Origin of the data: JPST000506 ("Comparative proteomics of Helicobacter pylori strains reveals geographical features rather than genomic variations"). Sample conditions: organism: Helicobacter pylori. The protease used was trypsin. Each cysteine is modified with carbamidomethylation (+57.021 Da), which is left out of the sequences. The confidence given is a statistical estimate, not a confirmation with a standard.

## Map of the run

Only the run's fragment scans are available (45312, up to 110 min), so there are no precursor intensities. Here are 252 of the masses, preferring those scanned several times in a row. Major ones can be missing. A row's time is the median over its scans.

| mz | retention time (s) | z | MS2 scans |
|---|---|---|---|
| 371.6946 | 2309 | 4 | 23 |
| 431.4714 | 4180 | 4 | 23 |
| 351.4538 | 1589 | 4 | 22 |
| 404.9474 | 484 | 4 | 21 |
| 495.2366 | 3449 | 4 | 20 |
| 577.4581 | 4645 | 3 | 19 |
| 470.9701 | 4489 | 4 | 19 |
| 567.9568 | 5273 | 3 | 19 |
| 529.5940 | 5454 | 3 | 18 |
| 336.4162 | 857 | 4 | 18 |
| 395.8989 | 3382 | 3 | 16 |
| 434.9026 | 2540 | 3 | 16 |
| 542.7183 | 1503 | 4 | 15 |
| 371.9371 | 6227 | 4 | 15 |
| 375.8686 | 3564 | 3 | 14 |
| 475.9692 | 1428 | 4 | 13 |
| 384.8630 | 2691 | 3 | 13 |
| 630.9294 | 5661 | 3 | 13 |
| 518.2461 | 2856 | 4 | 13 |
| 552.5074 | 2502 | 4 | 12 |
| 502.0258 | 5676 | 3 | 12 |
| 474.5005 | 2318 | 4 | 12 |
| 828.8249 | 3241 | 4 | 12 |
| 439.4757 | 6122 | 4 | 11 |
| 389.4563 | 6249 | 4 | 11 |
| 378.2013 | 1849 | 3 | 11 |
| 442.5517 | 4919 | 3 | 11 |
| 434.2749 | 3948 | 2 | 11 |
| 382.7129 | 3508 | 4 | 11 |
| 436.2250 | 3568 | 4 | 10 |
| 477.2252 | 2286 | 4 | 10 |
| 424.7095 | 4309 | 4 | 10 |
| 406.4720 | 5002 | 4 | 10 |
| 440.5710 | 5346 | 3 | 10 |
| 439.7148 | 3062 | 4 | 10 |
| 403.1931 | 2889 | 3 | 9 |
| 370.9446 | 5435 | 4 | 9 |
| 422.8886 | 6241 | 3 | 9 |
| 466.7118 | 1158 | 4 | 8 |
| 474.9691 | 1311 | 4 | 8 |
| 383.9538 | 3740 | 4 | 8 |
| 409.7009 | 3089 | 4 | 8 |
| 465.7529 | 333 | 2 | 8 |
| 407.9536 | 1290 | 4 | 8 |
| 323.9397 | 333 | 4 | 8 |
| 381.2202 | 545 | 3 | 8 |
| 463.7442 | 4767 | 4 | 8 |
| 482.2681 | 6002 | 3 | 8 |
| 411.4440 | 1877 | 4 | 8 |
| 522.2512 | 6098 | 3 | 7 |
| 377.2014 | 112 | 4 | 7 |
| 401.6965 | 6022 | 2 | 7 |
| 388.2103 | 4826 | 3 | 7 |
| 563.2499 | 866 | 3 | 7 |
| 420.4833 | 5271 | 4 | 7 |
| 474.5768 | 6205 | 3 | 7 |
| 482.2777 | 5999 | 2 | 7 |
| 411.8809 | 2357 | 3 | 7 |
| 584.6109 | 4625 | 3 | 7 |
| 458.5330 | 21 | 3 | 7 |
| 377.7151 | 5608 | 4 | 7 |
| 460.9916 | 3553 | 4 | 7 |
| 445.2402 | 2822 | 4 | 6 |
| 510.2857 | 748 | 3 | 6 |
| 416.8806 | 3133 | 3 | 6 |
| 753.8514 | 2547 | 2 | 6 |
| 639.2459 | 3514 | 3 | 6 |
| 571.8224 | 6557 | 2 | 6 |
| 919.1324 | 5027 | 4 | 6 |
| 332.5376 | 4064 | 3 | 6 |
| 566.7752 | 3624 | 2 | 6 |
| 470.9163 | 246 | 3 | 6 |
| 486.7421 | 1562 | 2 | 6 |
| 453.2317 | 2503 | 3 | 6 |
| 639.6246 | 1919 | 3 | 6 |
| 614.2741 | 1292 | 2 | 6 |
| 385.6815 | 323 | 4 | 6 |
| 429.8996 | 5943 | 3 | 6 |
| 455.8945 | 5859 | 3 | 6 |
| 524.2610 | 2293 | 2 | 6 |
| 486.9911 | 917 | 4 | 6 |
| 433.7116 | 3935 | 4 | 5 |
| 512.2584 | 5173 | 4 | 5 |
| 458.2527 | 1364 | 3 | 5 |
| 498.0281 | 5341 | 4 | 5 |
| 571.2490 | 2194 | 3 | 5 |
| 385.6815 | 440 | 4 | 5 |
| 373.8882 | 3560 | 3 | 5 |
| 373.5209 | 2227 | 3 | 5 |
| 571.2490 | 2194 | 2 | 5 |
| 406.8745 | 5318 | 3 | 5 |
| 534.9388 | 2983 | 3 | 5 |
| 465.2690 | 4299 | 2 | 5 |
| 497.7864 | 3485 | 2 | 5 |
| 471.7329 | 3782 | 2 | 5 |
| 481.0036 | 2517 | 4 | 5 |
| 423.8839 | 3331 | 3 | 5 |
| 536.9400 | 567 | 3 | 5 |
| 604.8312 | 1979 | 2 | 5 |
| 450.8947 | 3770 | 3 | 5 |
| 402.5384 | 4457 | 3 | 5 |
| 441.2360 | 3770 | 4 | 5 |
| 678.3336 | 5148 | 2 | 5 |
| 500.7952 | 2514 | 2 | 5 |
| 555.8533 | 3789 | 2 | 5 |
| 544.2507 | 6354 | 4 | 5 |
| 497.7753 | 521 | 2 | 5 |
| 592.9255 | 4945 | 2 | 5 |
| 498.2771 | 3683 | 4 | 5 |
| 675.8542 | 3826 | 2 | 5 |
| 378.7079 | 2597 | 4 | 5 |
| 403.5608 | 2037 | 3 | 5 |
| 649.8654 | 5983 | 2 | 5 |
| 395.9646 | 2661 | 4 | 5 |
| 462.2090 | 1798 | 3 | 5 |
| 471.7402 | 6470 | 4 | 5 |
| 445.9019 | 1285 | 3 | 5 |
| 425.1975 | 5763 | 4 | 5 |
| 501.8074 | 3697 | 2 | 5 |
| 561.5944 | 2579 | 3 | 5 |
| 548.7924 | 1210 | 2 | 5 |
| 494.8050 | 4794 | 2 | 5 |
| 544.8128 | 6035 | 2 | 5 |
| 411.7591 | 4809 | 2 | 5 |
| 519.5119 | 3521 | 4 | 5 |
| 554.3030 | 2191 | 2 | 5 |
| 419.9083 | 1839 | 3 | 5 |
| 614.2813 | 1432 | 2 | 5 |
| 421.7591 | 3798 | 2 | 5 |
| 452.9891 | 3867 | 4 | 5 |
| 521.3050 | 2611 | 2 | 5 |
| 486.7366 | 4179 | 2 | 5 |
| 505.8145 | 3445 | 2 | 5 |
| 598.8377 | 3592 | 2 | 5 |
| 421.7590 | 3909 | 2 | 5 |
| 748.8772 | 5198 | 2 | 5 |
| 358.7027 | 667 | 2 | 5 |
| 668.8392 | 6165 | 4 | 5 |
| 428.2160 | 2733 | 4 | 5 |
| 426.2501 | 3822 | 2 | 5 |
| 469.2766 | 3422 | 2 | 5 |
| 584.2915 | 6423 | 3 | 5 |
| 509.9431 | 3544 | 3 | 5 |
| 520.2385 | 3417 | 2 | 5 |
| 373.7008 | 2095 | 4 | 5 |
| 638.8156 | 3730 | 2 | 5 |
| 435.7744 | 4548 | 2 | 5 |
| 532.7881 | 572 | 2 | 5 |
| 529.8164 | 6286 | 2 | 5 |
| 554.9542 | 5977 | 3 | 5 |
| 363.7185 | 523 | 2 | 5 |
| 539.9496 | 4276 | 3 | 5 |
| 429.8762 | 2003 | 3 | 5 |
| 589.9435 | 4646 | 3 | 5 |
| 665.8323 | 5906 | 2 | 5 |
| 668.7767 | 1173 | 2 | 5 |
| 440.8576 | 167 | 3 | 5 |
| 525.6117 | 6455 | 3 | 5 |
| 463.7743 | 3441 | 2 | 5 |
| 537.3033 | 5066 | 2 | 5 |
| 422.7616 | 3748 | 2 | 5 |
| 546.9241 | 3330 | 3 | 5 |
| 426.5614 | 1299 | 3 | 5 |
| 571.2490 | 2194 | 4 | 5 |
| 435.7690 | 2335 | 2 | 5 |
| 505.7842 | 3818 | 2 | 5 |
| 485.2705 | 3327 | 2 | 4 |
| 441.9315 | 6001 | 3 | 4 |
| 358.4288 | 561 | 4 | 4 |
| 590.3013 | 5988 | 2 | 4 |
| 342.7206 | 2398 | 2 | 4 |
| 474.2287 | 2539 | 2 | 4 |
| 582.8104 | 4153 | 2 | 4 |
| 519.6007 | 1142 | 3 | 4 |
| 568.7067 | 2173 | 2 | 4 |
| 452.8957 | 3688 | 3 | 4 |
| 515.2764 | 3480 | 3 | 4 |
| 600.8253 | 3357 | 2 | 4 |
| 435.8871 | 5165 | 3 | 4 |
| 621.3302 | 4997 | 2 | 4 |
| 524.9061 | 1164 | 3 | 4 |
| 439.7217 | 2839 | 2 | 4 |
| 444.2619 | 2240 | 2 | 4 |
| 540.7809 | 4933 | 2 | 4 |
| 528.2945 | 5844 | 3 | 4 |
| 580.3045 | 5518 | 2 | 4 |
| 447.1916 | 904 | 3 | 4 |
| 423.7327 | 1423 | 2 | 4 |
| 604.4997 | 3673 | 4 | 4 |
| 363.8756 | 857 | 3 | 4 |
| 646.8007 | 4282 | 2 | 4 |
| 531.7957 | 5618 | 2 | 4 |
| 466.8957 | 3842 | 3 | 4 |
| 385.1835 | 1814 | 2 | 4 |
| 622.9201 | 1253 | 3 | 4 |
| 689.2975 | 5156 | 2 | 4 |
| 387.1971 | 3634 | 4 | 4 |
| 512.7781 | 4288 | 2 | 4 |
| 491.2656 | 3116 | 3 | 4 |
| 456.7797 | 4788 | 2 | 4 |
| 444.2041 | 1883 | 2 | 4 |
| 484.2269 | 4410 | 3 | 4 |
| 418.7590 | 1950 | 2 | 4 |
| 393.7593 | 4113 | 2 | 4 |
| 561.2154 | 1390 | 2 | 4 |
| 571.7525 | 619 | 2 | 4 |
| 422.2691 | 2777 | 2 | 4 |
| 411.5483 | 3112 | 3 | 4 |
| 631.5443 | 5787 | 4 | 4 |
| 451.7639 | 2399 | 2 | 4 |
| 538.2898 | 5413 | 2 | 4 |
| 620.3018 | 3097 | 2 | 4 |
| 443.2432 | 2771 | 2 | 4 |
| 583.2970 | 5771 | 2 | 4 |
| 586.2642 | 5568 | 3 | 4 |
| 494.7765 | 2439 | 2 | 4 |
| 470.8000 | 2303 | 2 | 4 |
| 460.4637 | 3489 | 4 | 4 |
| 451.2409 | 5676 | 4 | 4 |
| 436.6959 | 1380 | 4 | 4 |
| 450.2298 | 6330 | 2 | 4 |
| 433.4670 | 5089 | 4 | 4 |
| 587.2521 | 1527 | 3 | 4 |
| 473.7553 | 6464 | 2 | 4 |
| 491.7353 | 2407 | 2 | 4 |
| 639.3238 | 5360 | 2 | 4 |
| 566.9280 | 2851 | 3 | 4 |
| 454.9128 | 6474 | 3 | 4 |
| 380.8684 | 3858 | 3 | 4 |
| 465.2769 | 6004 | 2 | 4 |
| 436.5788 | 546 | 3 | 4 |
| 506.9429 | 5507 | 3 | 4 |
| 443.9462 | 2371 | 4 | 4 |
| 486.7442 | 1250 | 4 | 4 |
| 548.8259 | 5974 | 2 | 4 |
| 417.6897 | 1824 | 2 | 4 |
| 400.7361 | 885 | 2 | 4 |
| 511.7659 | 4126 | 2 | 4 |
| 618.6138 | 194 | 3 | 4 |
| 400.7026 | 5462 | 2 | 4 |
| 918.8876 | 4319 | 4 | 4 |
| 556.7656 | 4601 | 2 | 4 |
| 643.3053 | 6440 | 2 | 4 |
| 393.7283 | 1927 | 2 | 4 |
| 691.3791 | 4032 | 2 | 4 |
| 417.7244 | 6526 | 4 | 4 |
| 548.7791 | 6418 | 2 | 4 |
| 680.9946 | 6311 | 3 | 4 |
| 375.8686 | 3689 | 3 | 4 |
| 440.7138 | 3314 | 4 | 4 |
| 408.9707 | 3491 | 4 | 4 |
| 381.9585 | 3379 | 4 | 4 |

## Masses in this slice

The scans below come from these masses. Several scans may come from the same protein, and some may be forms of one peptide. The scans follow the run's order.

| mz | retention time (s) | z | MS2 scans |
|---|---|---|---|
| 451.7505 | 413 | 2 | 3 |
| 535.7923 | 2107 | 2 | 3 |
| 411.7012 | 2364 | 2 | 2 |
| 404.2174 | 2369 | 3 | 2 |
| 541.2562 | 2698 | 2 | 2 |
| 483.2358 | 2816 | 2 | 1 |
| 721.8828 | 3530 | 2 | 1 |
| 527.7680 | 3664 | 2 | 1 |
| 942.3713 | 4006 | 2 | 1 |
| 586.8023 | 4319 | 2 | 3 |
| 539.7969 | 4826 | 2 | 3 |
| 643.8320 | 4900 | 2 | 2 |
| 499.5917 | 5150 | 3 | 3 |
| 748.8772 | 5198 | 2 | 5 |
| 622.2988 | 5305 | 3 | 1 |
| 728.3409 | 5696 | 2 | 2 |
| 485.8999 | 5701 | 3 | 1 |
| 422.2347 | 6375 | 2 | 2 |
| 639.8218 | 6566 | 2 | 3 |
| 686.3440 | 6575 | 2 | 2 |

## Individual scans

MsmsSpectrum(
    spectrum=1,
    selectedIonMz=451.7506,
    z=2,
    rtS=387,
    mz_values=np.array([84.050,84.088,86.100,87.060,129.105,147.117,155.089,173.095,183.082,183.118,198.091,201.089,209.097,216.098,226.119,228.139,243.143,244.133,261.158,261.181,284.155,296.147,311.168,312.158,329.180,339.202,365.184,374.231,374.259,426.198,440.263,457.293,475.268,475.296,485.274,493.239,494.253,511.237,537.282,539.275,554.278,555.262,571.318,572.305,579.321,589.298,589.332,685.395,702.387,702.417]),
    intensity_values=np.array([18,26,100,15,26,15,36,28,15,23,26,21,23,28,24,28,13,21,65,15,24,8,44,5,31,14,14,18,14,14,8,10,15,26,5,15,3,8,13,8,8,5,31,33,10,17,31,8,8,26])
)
Call: EALNTLNK (confidence 95%)
Source protein: SabA N-terminal extracellular adhesion domain-containing protein (BB451_04060, A0AB73QFC4)
Peak labels:
y2+: 261.16
y5-NH3+: 572.31
y5-H2O+: 571.32
y5+: 589.33
a2+: 173.10
y1-H2O+: 129.11
y4+: 475.30
y6+: 702.42
b2+: 201.09
y2-NH3+: 244.13
y1+: 147.12
b2-H2O+: 183.08
y6-NH3+: 685.40

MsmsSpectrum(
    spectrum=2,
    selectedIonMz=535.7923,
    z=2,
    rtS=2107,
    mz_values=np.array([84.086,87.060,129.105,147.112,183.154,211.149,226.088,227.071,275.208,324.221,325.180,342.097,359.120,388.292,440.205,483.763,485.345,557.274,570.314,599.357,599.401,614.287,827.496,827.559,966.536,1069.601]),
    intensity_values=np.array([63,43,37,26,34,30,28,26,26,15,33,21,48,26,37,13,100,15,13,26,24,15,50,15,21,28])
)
Call: NEDLNPLKK (confidence 99%)
Source protein: Small ribosomal subunit protein bS1 (rpsA, P56008)
Peak labels:
y4+: 485.35
y7+: 827.50
b3+: 359.12
y3+: 388.29
y1+: 147.11
y2+: 275.21
b3-NH3+: 342.10

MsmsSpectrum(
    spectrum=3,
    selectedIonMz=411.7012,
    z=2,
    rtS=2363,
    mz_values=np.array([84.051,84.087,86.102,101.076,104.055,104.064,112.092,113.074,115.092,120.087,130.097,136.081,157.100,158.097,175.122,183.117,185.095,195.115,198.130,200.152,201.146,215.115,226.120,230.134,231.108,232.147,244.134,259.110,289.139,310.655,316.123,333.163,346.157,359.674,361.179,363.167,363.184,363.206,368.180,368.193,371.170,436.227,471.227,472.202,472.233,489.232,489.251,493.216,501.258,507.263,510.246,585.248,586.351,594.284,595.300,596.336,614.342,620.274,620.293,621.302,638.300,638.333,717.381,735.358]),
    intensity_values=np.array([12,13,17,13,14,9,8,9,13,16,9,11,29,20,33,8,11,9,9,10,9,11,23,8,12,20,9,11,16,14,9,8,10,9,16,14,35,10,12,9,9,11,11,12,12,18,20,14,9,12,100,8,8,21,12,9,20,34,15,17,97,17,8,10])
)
Call: SPQFGMR (confidence 98%)
Source protein: Uncharacterized protein (BIZ48_00040, A0A086RS75)
Peak labels:
y4+: 510.25
y5+: 638.30
y3+: 363.18
y1+: 175.12
M immonium: 104.06
y4-NH3+: 493.22
y6++: 368.18
b2+: 185.10
y3-NH3+: 346.16
y6+: 735.36
y6-NH3++: 359.67

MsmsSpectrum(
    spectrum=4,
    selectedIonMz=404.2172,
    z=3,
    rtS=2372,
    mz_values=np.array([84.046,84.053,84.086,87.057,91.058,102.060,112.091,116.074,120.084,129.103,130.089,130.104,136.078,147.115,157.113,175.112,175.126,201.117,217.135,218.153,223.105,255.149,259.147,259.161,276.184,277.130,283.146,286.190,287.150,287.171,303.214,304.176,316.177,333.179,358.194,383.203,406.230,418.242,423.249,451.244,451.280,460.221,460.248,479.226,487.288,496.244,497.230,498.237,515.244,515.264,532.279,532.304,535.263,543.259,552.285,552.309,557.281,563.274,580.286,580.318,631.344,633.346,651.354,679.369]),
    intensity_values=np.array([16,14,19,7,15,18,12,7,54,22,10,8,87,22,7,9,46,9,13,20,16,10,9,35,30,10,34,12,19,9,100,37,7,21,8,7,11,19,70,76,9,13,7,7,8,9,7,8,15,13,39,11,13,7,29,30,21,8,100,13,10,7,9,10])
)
Call: RFFEVNDKR (confidence 99%)
Source protein: Small ribosomal subunit protein bS1 (rpsA, P56008)
Peak labels:
y2+: 303.21
b4+: 580.29
b3+: 451.24
a3+: 423.25
y4+: 532.28
b2+: 304.18
a2+: 276.18
b2-NH3+: 287.15
y3+: 418.24
y4-NH3+: 515.26
y2-NH3+: 286.19
y5+: 631.34
b5+: 679.37
a5+: 651.35
y5++: 316.18

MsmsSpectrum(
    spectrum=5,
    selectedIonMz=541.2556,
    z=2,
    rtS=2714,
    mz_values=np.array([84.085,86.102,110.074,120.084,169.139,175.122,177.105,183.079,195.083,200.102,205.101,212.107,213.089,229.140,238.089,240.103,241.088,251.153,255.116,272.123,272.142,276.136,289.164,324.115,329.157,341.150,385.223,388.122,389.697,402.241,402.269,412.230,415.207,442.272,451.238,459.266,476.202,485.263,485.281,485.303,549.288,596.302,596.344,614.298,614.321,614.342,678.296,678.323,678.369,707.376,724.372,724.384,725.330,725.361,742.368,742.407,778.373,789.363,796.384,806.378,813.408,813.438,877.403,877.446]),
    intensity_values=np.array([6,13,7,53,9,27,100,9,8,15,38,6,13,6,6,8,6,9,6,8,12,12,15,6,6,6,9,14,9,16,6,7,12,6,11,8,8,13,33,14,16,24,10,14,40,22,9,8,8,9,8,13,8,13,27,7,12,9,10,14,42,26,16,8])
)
Call: GFAQEM(ox)LNR (confidence 99%)
Source protein: SabA N-terminal extracellular adhesion domain-containing protein (BB451_04060, A0AB73QFC4)
Peak labels:
a2+: 177.11
F immonium: 120.08
b2+: 205.10
y1+: 175.12
y3+: 402.24
y4+: 549.29
y7+: 877.40
y2+: 289.16
y6+: 806.38
y2-NH3+: 272.14
b3+: 276.14
y6-NH3+: 789.36
y3-NH3+: 385.22
y5+: 678.32

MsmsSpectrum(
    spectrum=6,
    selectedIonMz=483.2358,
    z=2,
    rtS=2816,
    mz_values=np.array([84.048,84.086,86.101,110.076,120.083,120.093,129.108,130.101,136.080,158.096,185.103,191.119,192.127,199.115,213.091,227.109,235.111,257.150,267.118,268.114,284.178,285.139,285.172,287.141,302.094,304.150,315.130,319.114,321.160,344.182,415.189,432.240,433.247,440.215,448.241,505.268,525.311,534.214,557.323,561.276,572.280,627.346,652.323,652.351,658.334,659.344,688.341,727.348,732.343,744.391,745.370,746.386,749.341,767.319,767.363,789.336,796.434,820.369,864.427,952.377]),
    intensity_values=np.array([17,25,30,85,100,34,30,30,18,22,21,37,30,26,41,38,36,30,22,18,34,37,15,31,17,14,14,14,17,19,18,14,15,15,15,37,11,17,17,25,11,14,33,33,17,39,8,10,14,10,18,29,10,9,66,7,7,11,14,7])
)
Call: TPDFGSSVR (confidence 80%)
Source protein: Toxin (F7218_05675, A0A7K1P1H8), if the peptide is right
Peak labels:
F immonium: 120.08
y7+: 767.36
y5+: 505.27
y6+: 652.35
y8+: 864.43

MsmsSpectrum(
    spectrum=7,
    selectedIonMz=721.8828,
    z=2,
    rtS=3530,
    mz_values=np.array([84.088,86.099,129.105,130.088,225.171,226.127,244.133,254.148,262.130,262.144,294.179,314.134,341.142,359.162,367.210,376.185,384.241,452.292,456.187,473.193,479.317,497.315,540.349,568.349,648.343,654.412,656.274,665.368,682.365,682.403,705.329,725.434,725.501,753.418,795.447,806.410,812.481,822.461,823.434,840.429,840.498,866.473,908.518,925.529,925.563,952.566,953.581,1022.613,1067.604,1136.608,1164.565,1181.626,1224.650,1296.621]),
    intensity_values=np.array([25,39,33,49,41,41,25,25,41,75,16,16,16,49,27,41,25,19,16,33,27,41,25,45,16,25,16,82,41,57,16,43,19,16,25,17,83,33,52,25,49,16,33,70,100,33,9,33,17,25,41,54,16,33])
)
Call: RLNIANASLNNDK (confidence 99%)
Source protein: a variant or close relative of Toxin (F7218_05675, A0A7K1P1H8)
Peak labels:
b6-NH3+: 665.37
y2+: 262.14
b6+: 682.40
b11+: 1181.63
b8-NH3+: 823.43
y1-NH3+: 130.09
y3-NH3+: 359.16
b5+: 568.35
y3+: 376.19
b4+: 497.32
L/I immonium: 86.10
b8-H2O+: 822.46
y4-NH3+: 473.19
b4-H2O+: 479.32
b3-NH3+: 367.21
y2-H2O+: 244.13
b3+: 384.24
a6+: 654.41
b10+: 1067.60

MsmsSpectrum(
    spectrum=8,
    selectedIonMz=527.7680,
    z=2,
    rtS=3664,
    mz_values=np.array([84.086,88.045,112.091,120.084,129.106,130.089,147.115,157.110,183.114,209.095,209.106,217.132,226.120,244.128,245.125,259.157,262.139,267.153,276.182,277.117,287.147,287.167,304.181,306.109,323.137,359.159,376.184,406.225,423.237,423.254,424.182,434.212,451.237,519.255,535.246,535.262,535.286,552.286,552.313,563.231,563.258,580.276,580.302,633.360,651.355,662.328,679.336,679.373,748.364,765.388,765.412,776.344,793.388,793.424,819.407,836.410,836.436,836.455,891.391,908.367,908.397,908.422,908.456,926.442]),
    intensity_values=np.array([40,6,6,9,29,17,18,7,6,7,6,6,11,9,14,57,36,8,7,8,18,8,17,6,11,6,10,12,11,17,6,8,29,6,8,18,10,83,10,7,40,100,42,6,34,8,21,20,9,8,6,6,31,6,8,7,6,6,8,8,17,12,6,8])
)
Compared with scan 4, the neutral mass is about 156.11 Da lighter. Shared peaks include that scan's b2+ and b3+. Shifted by that mass: scan 4's y3+ to 262.14 (y2+ here).
Call: RFFEVNDK (confidence 98%)
Source protein: Small ribosomal subunit protein bS1 (rpsA, P56008)
Peak labels:
b4-NH3+: 563.26
y2+: 262.14
b6+: 793.39
b3+: 451.24
b2-NH3+: 287.15
y1+: 147.12
a3+: 423.25
b2+: 304.18
b7+: 908.42
y3+: 376.18
F immonium: 120.08
y2-H2O+: 244.13
b7-NH3+: 891.39
b5-NH3+: 662.33
b3-NH3+: 434.21
a2+: 276.18
y3-NH3+: 359.16
parent-NH3++: 519.26

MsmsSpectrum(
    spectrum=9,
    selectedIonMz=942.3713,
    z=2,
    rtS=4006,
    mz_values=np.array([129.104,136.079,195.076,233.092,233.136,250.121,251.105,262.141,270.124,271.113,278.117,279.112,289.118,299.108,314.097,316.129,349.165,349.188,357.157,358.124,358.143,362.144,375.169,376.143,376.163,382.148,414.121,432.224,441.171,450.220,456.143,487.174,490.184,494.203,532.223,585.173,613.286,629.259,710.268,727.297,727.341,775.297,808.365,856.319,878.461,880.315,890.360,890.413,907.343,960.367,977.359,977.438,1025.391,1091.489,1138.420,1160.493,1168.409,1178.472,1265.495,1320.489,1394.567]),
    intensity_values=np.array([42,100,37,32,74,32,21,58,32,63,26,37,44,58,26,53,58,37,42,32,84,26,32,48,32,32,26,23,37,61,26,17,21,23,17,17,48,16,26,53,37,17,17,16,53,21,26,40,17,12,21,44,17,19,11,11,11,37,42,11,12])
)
Call: NPYDESSNSYNYTSDK (confidence 90%)
Source protein: a variant or close relative of Toxin (F7218_05675, A0A7K1P1H8)
Peak labels:
b3-NH3+: 358.14
y4+: 450.22
y2+: 262.14
y5+: 613.29
int SSN: 289.12
y8+: 977.44
y1-H2O+: 129.10
b3-H2O+: 357.16
b2-NH3+: 195.08
b3+: 375.17
b4+: 490.18
b9-NH3+: 977.36
b7-H2O+: 775.30
b8+: 907.34
y12+: 1394.57
y10-H2O+: 1160.49

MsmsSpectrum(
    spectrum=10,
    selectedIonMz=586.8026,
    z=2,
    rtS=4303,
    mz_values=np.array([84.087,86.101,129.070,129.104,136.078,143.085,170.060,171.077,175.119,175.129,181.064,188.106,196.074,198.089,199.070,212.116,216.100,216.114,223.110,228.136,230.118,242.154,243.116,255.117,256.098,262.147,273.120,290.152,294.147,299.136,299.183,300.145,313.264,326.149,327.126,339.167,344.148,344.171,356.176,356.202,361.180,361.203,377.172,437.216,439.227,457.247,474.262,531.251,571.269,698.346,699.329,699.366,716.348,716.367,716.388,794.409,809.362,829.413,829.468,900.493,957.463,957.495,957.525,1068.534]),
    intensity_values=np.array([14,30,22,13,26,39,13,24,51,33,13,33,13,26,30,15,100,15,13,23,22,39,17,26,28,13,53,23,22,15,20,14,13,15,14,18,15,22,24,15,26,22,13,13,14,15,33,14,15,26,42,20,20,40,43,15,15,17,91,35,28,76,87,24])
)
Call: NTGAIQNLADR (confidence 65%); alternatively NTGALQNLADR (confidence 35%)
Source protein: a variant or close relative of SabA N-terminal extracellular adhesion domain-containing protein (BB451_04060, A0AB73QFC4)
Peak labels (best match):
b2+: 216.10
y7+: 829.47
y9+: 957.53
b3+: 273.12
y1+: 175.12
b7+: 699.33
y6+: 716.37
y8+: 900.49
a2+: 188.11
y4+: 474.26
b2-NH3+: 199.07
b3-NH3+: 256.10
y6-H2O+: 698.35
b2-H2O+: 198.09
y3+: 361.18
int NL: 228.14
b5+: 457.25
b4-H2O+: 326.15
b8-H2O+: 794.41
b4-NH3+: 327.13
b5-H2O+: 439.23

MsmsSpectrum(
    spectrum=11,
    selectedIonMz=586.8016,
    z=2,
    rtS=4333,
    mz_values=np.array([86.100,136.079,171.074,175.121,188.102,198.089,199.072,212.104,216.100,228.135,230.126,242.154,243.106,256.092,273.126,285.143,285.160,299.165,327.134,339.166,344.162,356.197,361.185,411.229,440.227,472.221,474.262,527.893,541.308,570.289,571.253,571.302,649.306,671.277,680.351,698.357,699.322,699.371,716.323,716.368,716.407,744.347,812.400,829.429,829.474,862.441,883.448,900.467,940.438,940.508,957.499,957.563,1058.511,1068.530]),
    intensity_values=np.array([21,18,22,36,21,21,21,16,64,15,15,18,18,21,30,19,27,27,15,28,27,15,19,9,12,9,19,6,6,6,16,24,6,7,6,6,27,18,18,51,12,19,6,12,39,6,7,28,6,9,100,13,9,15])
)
Call: NTGAIQNLADR (confidence 65%); alternatively NTGALQNLADR (confidence 35%)
Source protein: a variant or close relative of SabA N-terminal extracellular adhesion domain-containing protein (BB451_04060, A0AB73QFC4)
Peak labels (best match):
y9+: 957.50
b2+: 216.10
y6+: 716.37
y1+: 175.12
b4+: 344.16
a2+: 188.10
b2-H2O+: 198.09
b2-NH3+: 199.07
b3-NH3+: 256.09
y3+: 361.19
y4+: 474.26
int IQN: 356.20
int NL: 228.14
b4-NH3+: 327.13
b9+: 883.45
y5-H2O+: 570.29
y6-H2O+: 698.36

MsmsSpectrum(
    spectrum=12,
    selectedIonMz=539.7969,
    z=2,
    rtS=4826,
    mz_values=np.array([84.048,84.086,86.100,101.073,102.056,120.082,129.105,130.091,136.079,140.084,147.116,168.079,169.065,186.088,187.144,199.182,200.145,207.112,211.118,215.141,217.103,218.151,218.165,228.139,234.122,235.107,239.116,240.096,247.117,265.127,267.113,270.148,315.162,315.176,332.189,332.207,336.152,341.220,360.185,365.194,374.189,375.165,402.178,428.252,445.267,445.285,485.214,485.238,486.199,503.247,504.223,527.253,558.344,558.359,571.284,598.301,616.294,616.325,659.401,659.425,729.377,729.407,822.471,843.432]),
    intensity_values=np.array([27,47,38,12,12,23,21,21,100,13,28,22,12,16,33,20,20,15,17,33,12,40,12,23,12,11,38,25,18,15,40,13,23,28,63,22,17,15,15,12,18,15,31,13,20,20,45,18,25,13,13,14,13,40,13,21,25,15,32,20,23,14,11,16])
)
Call: QGAYTLINAK (confidence 99%)
Source protein: Toxin (F7218_05675, A0A7K1P1H8)
Peak labels:
y3+: 332.19
y5+: 558.36
y2+: 218.15
b3-H2O+: 239.12
y6+: 659.40
b4-H2O+: 402.18
b3-NH3+: 240.10
y3-NH3+: 315.16
b2-H2O+: 168.08
y4+: 445.29
int AYT: 336.15
b2+: 186.09
b8-H2O+: 843.43
int LIN: 341.22
b7-H2O+: 729.41
y4-NH3+: 428.25
a1+: 101.07
y7+: 822.47

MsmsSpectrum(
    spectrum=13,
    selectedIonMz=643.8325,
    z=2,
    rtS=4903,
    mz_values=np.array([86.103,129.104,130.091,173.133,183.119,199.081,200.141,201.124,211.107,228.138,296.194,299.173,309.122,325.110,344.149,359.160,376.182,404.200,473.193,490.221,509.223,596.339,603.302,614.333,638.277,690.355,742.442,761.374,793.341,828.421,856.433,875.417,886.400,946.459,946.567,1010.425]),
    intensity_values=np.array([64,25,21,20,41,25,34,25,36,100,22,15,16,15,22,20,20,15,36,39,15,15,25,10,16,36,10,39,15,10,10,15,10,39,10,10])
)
Call: LNIANASLNNDK (confidence 99%)
Source protein: a variant or close relative of Toxin (F7218_05675, A0A7K1P1H8)
Peak labels:
b2+: 228.14
y4+: 490.22
y7+: 761.37
y9+: 946.46
b2-NH3+: 211.11
y6+: 690.36
y4-NH3+: 473.19
a2+: 200.14
y5+: 603.30
int SL: 201.12
y3-NH3+: 359.16
y3+: 376.18
int NIA: 299.17
y8+: 875.42

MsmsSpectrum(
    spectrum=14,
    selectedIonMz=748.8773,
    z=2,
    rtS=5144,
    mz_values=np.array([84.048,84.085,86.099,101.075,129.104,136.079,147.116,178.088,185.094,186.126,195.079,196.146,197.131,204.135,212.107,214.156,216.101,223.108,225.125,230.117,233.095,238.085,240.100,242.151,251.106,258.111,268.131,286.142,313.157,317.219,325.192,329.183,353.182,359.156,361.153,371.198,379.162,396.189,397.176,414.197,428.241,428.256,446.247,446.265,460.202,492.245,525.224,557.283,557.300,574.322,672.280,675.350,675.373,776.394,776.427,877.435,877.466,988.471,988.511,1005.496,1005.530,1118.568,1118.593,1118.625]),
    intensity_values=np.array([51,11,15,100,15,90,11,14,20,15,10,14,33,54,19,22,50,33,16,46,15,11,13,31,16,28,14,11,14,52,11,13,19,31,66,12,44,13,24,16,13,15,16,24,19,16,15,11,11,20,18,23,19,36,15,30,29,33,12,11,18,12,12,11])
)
Call: YSQLQTTTQELGK (confidence 99%)
Source protein: a variant or close relative of SabA N-terminal extracellular adhesion domain-containing protein (BB451_04060, A0AB73QFC4)
Peak labels:
b3-H2O+: 361.15
y2+: 204.14
y3+: 317.22
b3+: 379.16
a2+: 223.11
int TQE: 359.16
y8+: 877.47
y4+: 446.27
y5+: 574.32
y6+: 675.37
int TTQE: 460.20
y9+: 1005.53
b2+: 251.11
b4+: 492.25
y4-H2O+: 428.26
b2-H2O+: 233.10
y2-H2O+: 186.13
y7+: 776.43
y1-H2O+: 129.10
y6-H2O++: 329.18
y10+: 1118.59
y9-NH3+: 988.51
y5-NH3+: 557.30

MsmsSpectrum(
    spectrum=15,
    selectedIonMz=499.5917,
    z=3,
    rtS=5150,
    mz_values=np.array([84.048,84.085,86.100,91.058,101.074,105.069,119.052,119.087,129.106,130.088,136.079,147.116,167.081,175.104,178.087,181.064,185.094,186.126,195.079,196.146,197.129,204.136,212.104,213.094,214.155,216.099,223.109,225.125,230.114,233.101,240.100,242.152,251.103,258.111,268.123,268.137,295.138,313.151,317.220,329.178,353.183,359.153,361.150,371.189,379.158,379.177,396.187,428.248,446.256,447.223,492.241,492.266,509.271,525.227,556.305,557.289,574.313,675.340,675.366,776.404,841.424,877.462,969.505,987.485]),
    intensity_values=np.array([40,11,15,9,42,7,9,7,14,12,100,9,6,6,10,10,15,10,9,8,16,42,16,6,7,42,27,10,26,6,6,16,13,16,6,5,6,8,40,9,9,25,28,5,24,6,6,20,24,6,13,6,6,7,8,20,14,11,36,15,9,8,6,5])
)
Same neutral mass as scan 14, at another charge and at about the same time. Recurring here: that scan's b3+, b4+, y2+, y3+, y4+, y5+, y6+ and y8+.
Call: YSQLQTTTQELGK (confidence 99%)
Source protein: a variant or close relative of SabA N-terminal extracellular adhesion domain-containing protein (BB451_04060, A0AB73QFC4)
Peak labels:
y2+: 204.14
y3+: 317.22
y6+: 675.37
b3-H2O+: 361.15
a2+: 223.11
int TQE: 359.15
y4+: 446.26
b3+: 379.16
y5-NH3+: 557.29
y4-H2O+: 428.25
y7+: 776.40
y5+: 574.31
b4+: 492.24
b2+: 251.10
y1-NH3+: 130.09
int QEL-H2O: 353.18
y6-H2O++: 329.18
y5-H2O+: 556.31
y8+: 877.46
int QEL: 371.19

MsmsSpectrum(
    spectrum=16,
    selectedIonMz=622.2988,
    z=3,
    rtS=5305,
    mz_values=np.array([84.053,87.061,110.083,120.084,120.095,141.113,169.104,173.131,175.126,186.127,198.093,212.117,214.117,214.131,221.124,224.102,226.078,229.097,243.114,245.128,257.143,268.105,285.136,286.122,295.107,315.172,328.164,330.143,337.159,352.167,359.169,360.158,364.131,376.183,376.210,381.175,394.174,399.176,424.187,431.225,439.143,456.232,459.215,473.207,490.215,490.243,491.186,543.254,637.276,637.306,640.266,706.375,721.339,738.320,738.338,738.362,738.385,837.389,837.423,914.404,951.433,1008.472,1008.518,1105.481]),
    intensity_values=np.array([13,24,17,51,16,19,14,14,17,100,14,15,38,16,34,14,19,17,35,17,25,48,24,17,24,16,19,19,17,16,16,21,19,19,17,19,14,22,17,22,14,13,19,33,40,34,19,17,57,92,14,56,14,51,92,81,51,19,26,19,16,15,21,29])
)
Call: NVNQSSLNGNVTFNNSR (confidence 99%)
Source protein: Toxin (F7218_05675, A0A7K1P1H8)
Peak labels:
a2+: 186.13
y5+: 637.31
y6+: 738.36
b2+: 214.12
y4+: 490.24
y4-NH3+: 473.21
y10-NH3+: 1105.48
y7+: 837.42
b3+: 328.16
int NQS: 330.14
b5+: 543.25
y2-NH3+: 245.13
y3-NH3+: 359.17
y9+: 1008.47
y6-NH3+: 721.34

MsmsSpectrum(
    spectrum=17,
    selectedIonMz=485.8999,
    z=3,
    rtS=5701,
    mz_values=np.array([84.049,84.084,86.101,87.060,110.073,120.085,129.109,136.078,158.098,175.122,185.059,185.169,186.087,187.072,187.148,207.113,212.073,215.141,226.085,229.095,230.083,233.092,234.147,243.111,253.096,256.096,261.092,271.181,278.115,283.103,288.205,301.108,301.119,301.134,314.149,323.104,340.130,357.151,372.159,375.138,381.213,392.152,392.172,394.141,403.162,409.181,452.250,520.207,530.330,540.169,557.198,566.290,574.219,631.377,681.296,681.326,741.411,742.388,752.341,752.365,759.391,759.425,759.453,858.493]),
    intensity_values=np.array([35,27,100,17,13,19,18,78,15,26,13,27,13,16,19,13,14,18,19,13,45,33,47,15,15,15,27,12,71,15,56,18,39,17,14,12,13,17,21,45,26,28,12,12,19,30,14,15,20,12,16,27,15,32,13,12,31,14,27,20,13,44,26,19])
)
Call: YNNQALADNAFSK (confidence 99%)
Source protein: a variant or close relative of Toxin (F7218_05675, A0A7K1P1H8)
Peak labels:
Y immonium: 136.08
b2+: 278.12
y2+: 234.15
b3+: 392.15
y5+: 566.29
y3+: 381.21
y7+: 752.37
int NNQ: 357.15
b4+: 520.21
b5-NH3+: 574.22
y4+: 452.25
y6+: 681.33

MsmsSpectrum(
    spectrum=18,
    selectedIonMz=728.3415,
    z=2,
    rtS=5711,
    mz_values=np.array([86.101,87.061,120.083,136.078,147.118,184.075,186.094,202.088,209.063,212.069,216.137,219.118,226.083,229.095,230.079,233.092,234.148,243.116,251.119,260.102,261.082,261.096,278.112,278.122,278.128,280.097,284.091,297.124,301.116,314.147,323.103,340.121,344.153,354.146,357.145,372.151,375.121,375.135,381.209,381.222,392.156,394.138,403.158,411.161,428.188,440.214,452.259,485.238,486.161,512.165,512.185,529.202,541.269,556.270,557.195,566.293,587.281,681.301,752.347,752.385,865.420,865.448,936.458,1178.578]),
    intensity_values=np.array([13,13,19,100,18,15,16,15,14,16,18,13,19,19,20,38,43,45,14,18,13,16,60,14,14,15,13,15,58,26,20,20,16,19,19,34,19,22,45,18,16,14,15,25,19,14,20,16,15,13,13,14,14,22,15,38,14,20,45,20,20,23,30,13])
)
The same neutral mass as scan 17, at another charge and at about the same time. Recurring here: that scan's b2+, b3+, y2+, y3+, y4+, y5+ and y7+.
Call: YNNQALADNAFSK (confidence 99%)
Source protein: a variant or close relative of Toxin (F7218_05675, A0A7K1P1H8)
Peak labels:
Y immonium: 136.08
b2+: 278.11
int ADN: 301.12
y3+: 381.21
y7+: 752.35
y2+: 234.15
y5+: 566.29
int ADNA: 372.15
int NQA: 314.15
y8+: 865.45
b3-NH3+: 375.14
y4+: 452.26
int NNQA: 428.19
F immonium: 120.08
b2-H2O+: 260.10
y2-H2O+: 216.14
b3+: 392.16
y11+: 1178.58
b2-NH3+: 261.08

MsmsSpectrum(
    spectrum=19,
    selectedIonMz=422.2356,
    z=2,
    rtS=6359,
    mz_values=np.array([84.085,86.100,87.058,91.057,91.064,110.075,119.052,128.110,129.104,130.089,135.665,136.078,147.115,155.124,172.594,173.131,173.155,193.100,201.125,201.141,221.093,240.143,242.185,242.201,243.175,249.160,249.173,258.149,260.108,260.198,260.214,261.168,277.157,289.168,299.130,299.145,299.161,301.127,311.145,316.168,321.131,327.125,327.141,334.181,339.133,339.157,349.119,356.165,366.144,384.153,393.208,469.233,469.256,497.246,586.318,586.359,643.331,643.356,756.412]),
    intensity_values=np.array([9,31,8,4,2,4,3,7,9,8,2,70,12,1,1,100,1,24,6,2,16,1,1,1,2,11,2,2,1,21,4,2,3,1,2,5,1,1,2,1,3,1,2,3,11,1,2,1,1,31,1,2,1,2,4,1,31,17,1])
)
Call: unidentified

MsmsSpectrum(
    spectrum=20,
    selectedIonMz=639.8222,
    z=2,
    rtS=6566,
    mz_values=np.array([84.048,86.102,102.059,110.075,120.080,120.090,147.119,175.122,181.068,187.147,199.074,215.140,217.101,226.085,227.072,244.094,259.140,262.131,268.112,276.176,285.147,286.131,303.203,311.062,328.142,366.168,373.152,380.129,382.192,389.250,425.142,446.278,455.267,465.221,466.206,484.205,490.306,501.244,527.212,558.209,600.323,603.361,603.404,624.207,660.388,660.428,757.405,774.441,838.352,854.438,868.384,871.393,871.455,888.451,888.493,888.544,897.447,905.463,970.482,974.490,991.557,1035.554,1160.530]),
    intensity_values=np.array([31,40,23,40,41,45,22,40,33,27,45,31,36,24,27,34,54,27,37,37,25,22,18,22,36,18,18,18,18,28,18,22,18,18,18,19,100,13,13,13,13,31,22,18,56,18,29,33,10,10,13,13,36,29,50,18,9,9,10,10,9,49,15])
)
Call: ENFNNGITLTR (confidence 99%)
Source protein: Toxin (F7218_05675, A0A7K1P1H8)
Peak labels:
y4+: 490.31
y2-NH3+: 259.14
y8+: 888.49
y9+: 1035.55
F immonium: 120.08
y1+: 175.12
y8-NH3+: 871.46
b2+: 244.09
y7+: 774.44
y7-NH3+: 757.41
y3+: 389.25
b2-H2O+: 226.09
b3-H2O+: 373.15

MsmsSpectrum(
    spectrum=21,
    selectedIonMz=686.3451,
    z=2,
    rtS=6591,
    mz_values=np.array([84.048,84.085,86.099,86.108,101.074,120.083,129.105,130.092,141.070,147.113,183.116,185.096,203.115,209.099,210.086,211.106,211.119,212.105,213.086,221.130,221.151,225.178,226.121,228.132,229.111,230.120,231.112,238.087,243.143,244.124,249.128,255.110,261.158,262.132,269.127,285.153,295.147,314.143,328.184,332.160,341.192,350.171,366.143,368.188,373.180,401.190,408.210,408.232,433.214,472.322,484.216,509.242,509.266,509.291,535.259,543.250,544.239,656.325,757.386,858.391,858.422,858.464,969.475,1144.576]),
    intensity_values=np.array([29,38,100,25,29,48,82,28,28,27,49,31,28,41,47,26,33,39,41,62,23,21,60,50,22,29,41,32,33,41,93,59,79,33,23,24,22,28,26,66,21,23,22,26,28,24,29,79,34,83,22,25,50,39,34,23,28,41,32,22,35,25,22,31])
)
Call: INGTQTTFTFNK (confidence 99%)
Source protein: a variant or close relative of Toxin (F7218_05675, A0A7K1P1H8)
Peak labels:
L/I immonium: 86.10
y2+: 261.16
y3+: 408.23
int TTF-H2O: 332.16
b2+: 228.13
y4+: 509.27
F immonium: 120.08
y7+: 858.42
y9-H2O++: 535.26
y2-H2O+: 243.14
y6+: 757.39
y10+: 1144.58
y1+: 147.11
b2-NH3+: 211.11
b4-H2O+: 368.19
b3+: 285.15
int TTF: 350.17
y8-NH3+: 969.48

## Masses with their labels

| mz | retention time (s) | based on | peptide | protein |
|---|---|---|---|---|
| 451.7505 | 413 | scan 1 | EALNTLNK | SabA N-terminal extracellular adhesion domain-containing protein (A0AB73QFC4) |
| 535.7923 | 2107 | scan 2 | NEDLNPLKK | rpsA |
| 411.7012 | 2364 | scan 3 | SPQFGMR | Uncharacterized protein (A0A086RS75) |
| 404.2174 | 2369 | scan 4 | RFFEVNDKR | rpsA |
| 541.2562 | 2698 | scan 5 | GFAQEM(ox)LNR | SabA N-terminal extracellular adhesion domain-containing protein (A0AB73QFC4) |
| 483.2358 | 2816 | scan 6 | TPDFGSSVR (uncertain) | Toxin (A0A7K1P1H8), if the peptide is right |
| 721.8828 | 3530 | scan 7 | RLNIANASLNNDK | a variant or close relative of Toxin (A0A7K1P1H8) |
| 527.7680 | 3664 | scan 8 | RFFEVNDK | rpsA |
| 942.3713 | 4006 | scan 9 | NPYDESSNSYNYTSDK | a variant or close relative of Toxin (A0A7K1P1H8) |
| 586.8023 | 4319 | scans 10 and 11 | NTGAIQNLADR (I or L uncertain) | a variant or close relative of SabA N-terminal extracellular adhesion domain-containing protein (A0AB73QFC4) |
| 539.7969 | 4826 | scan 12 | QGAYTLINAK | Toxin (A0A7K1P1H8) |
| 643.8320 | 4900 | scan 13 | LNIANASLNNDK | a variant or close relative of Toxin (A0A7K1P1H8) |
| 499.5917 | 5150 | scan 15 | YSQLQTTTQELGK | a variant or close relative of SabA N-terminal extracellular adhesion domain-containing protein (A0AB73QFC4) |
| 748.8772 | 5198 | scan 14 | YSQLQTTTQELGK | a variant or close relative of SabA N-terminal extracellular adhesion domain-containing protein (A0AB73QFC4) |
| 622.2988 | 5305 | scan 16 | NVNQSSLNGNVTFNNSR | Toxin (A0A7K1P1H8) |
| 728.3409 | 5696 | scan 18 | YNNQALADNAFSK | a variant or close relative of Toxin (A0A7K1P1H8) |
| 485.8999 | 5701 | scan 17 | YNNQALADNAFSK | a variant or close relative of Toxin (A0A7K1P1H8) |
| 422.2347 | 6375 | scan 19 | unknown | - |
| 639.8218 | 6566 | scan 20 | ENFNNGITLTR | Toxin (A0A7K1P1H8) |
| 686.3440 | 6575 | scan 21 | INGTQTTFTFNK | a variant or close relative of Toxin (A0A7K1P1H8) |

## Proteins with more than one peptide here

- Scans 1, 5, 10, 11, 14 and 15: 4 peptides of SabA N-terminal extracellular adhesion domain-containing protein (BB451_04060, A0AB73QFC4) or of its close relatives.
- Scans 2, 4 and 8: 3 peptides of Small ribosomal subunit protein bS1 (rpsA, P56008). These scans cover residues 184-192 and 489-497 of its 556 residues.
- Scans 7, 9, 12, 13, 16, 17, 18, 20 and 21: 8 peptides of Toxin (F7218_05675, A0A7K1P1H8) or of its close relatives. Scan 6 may belong here too.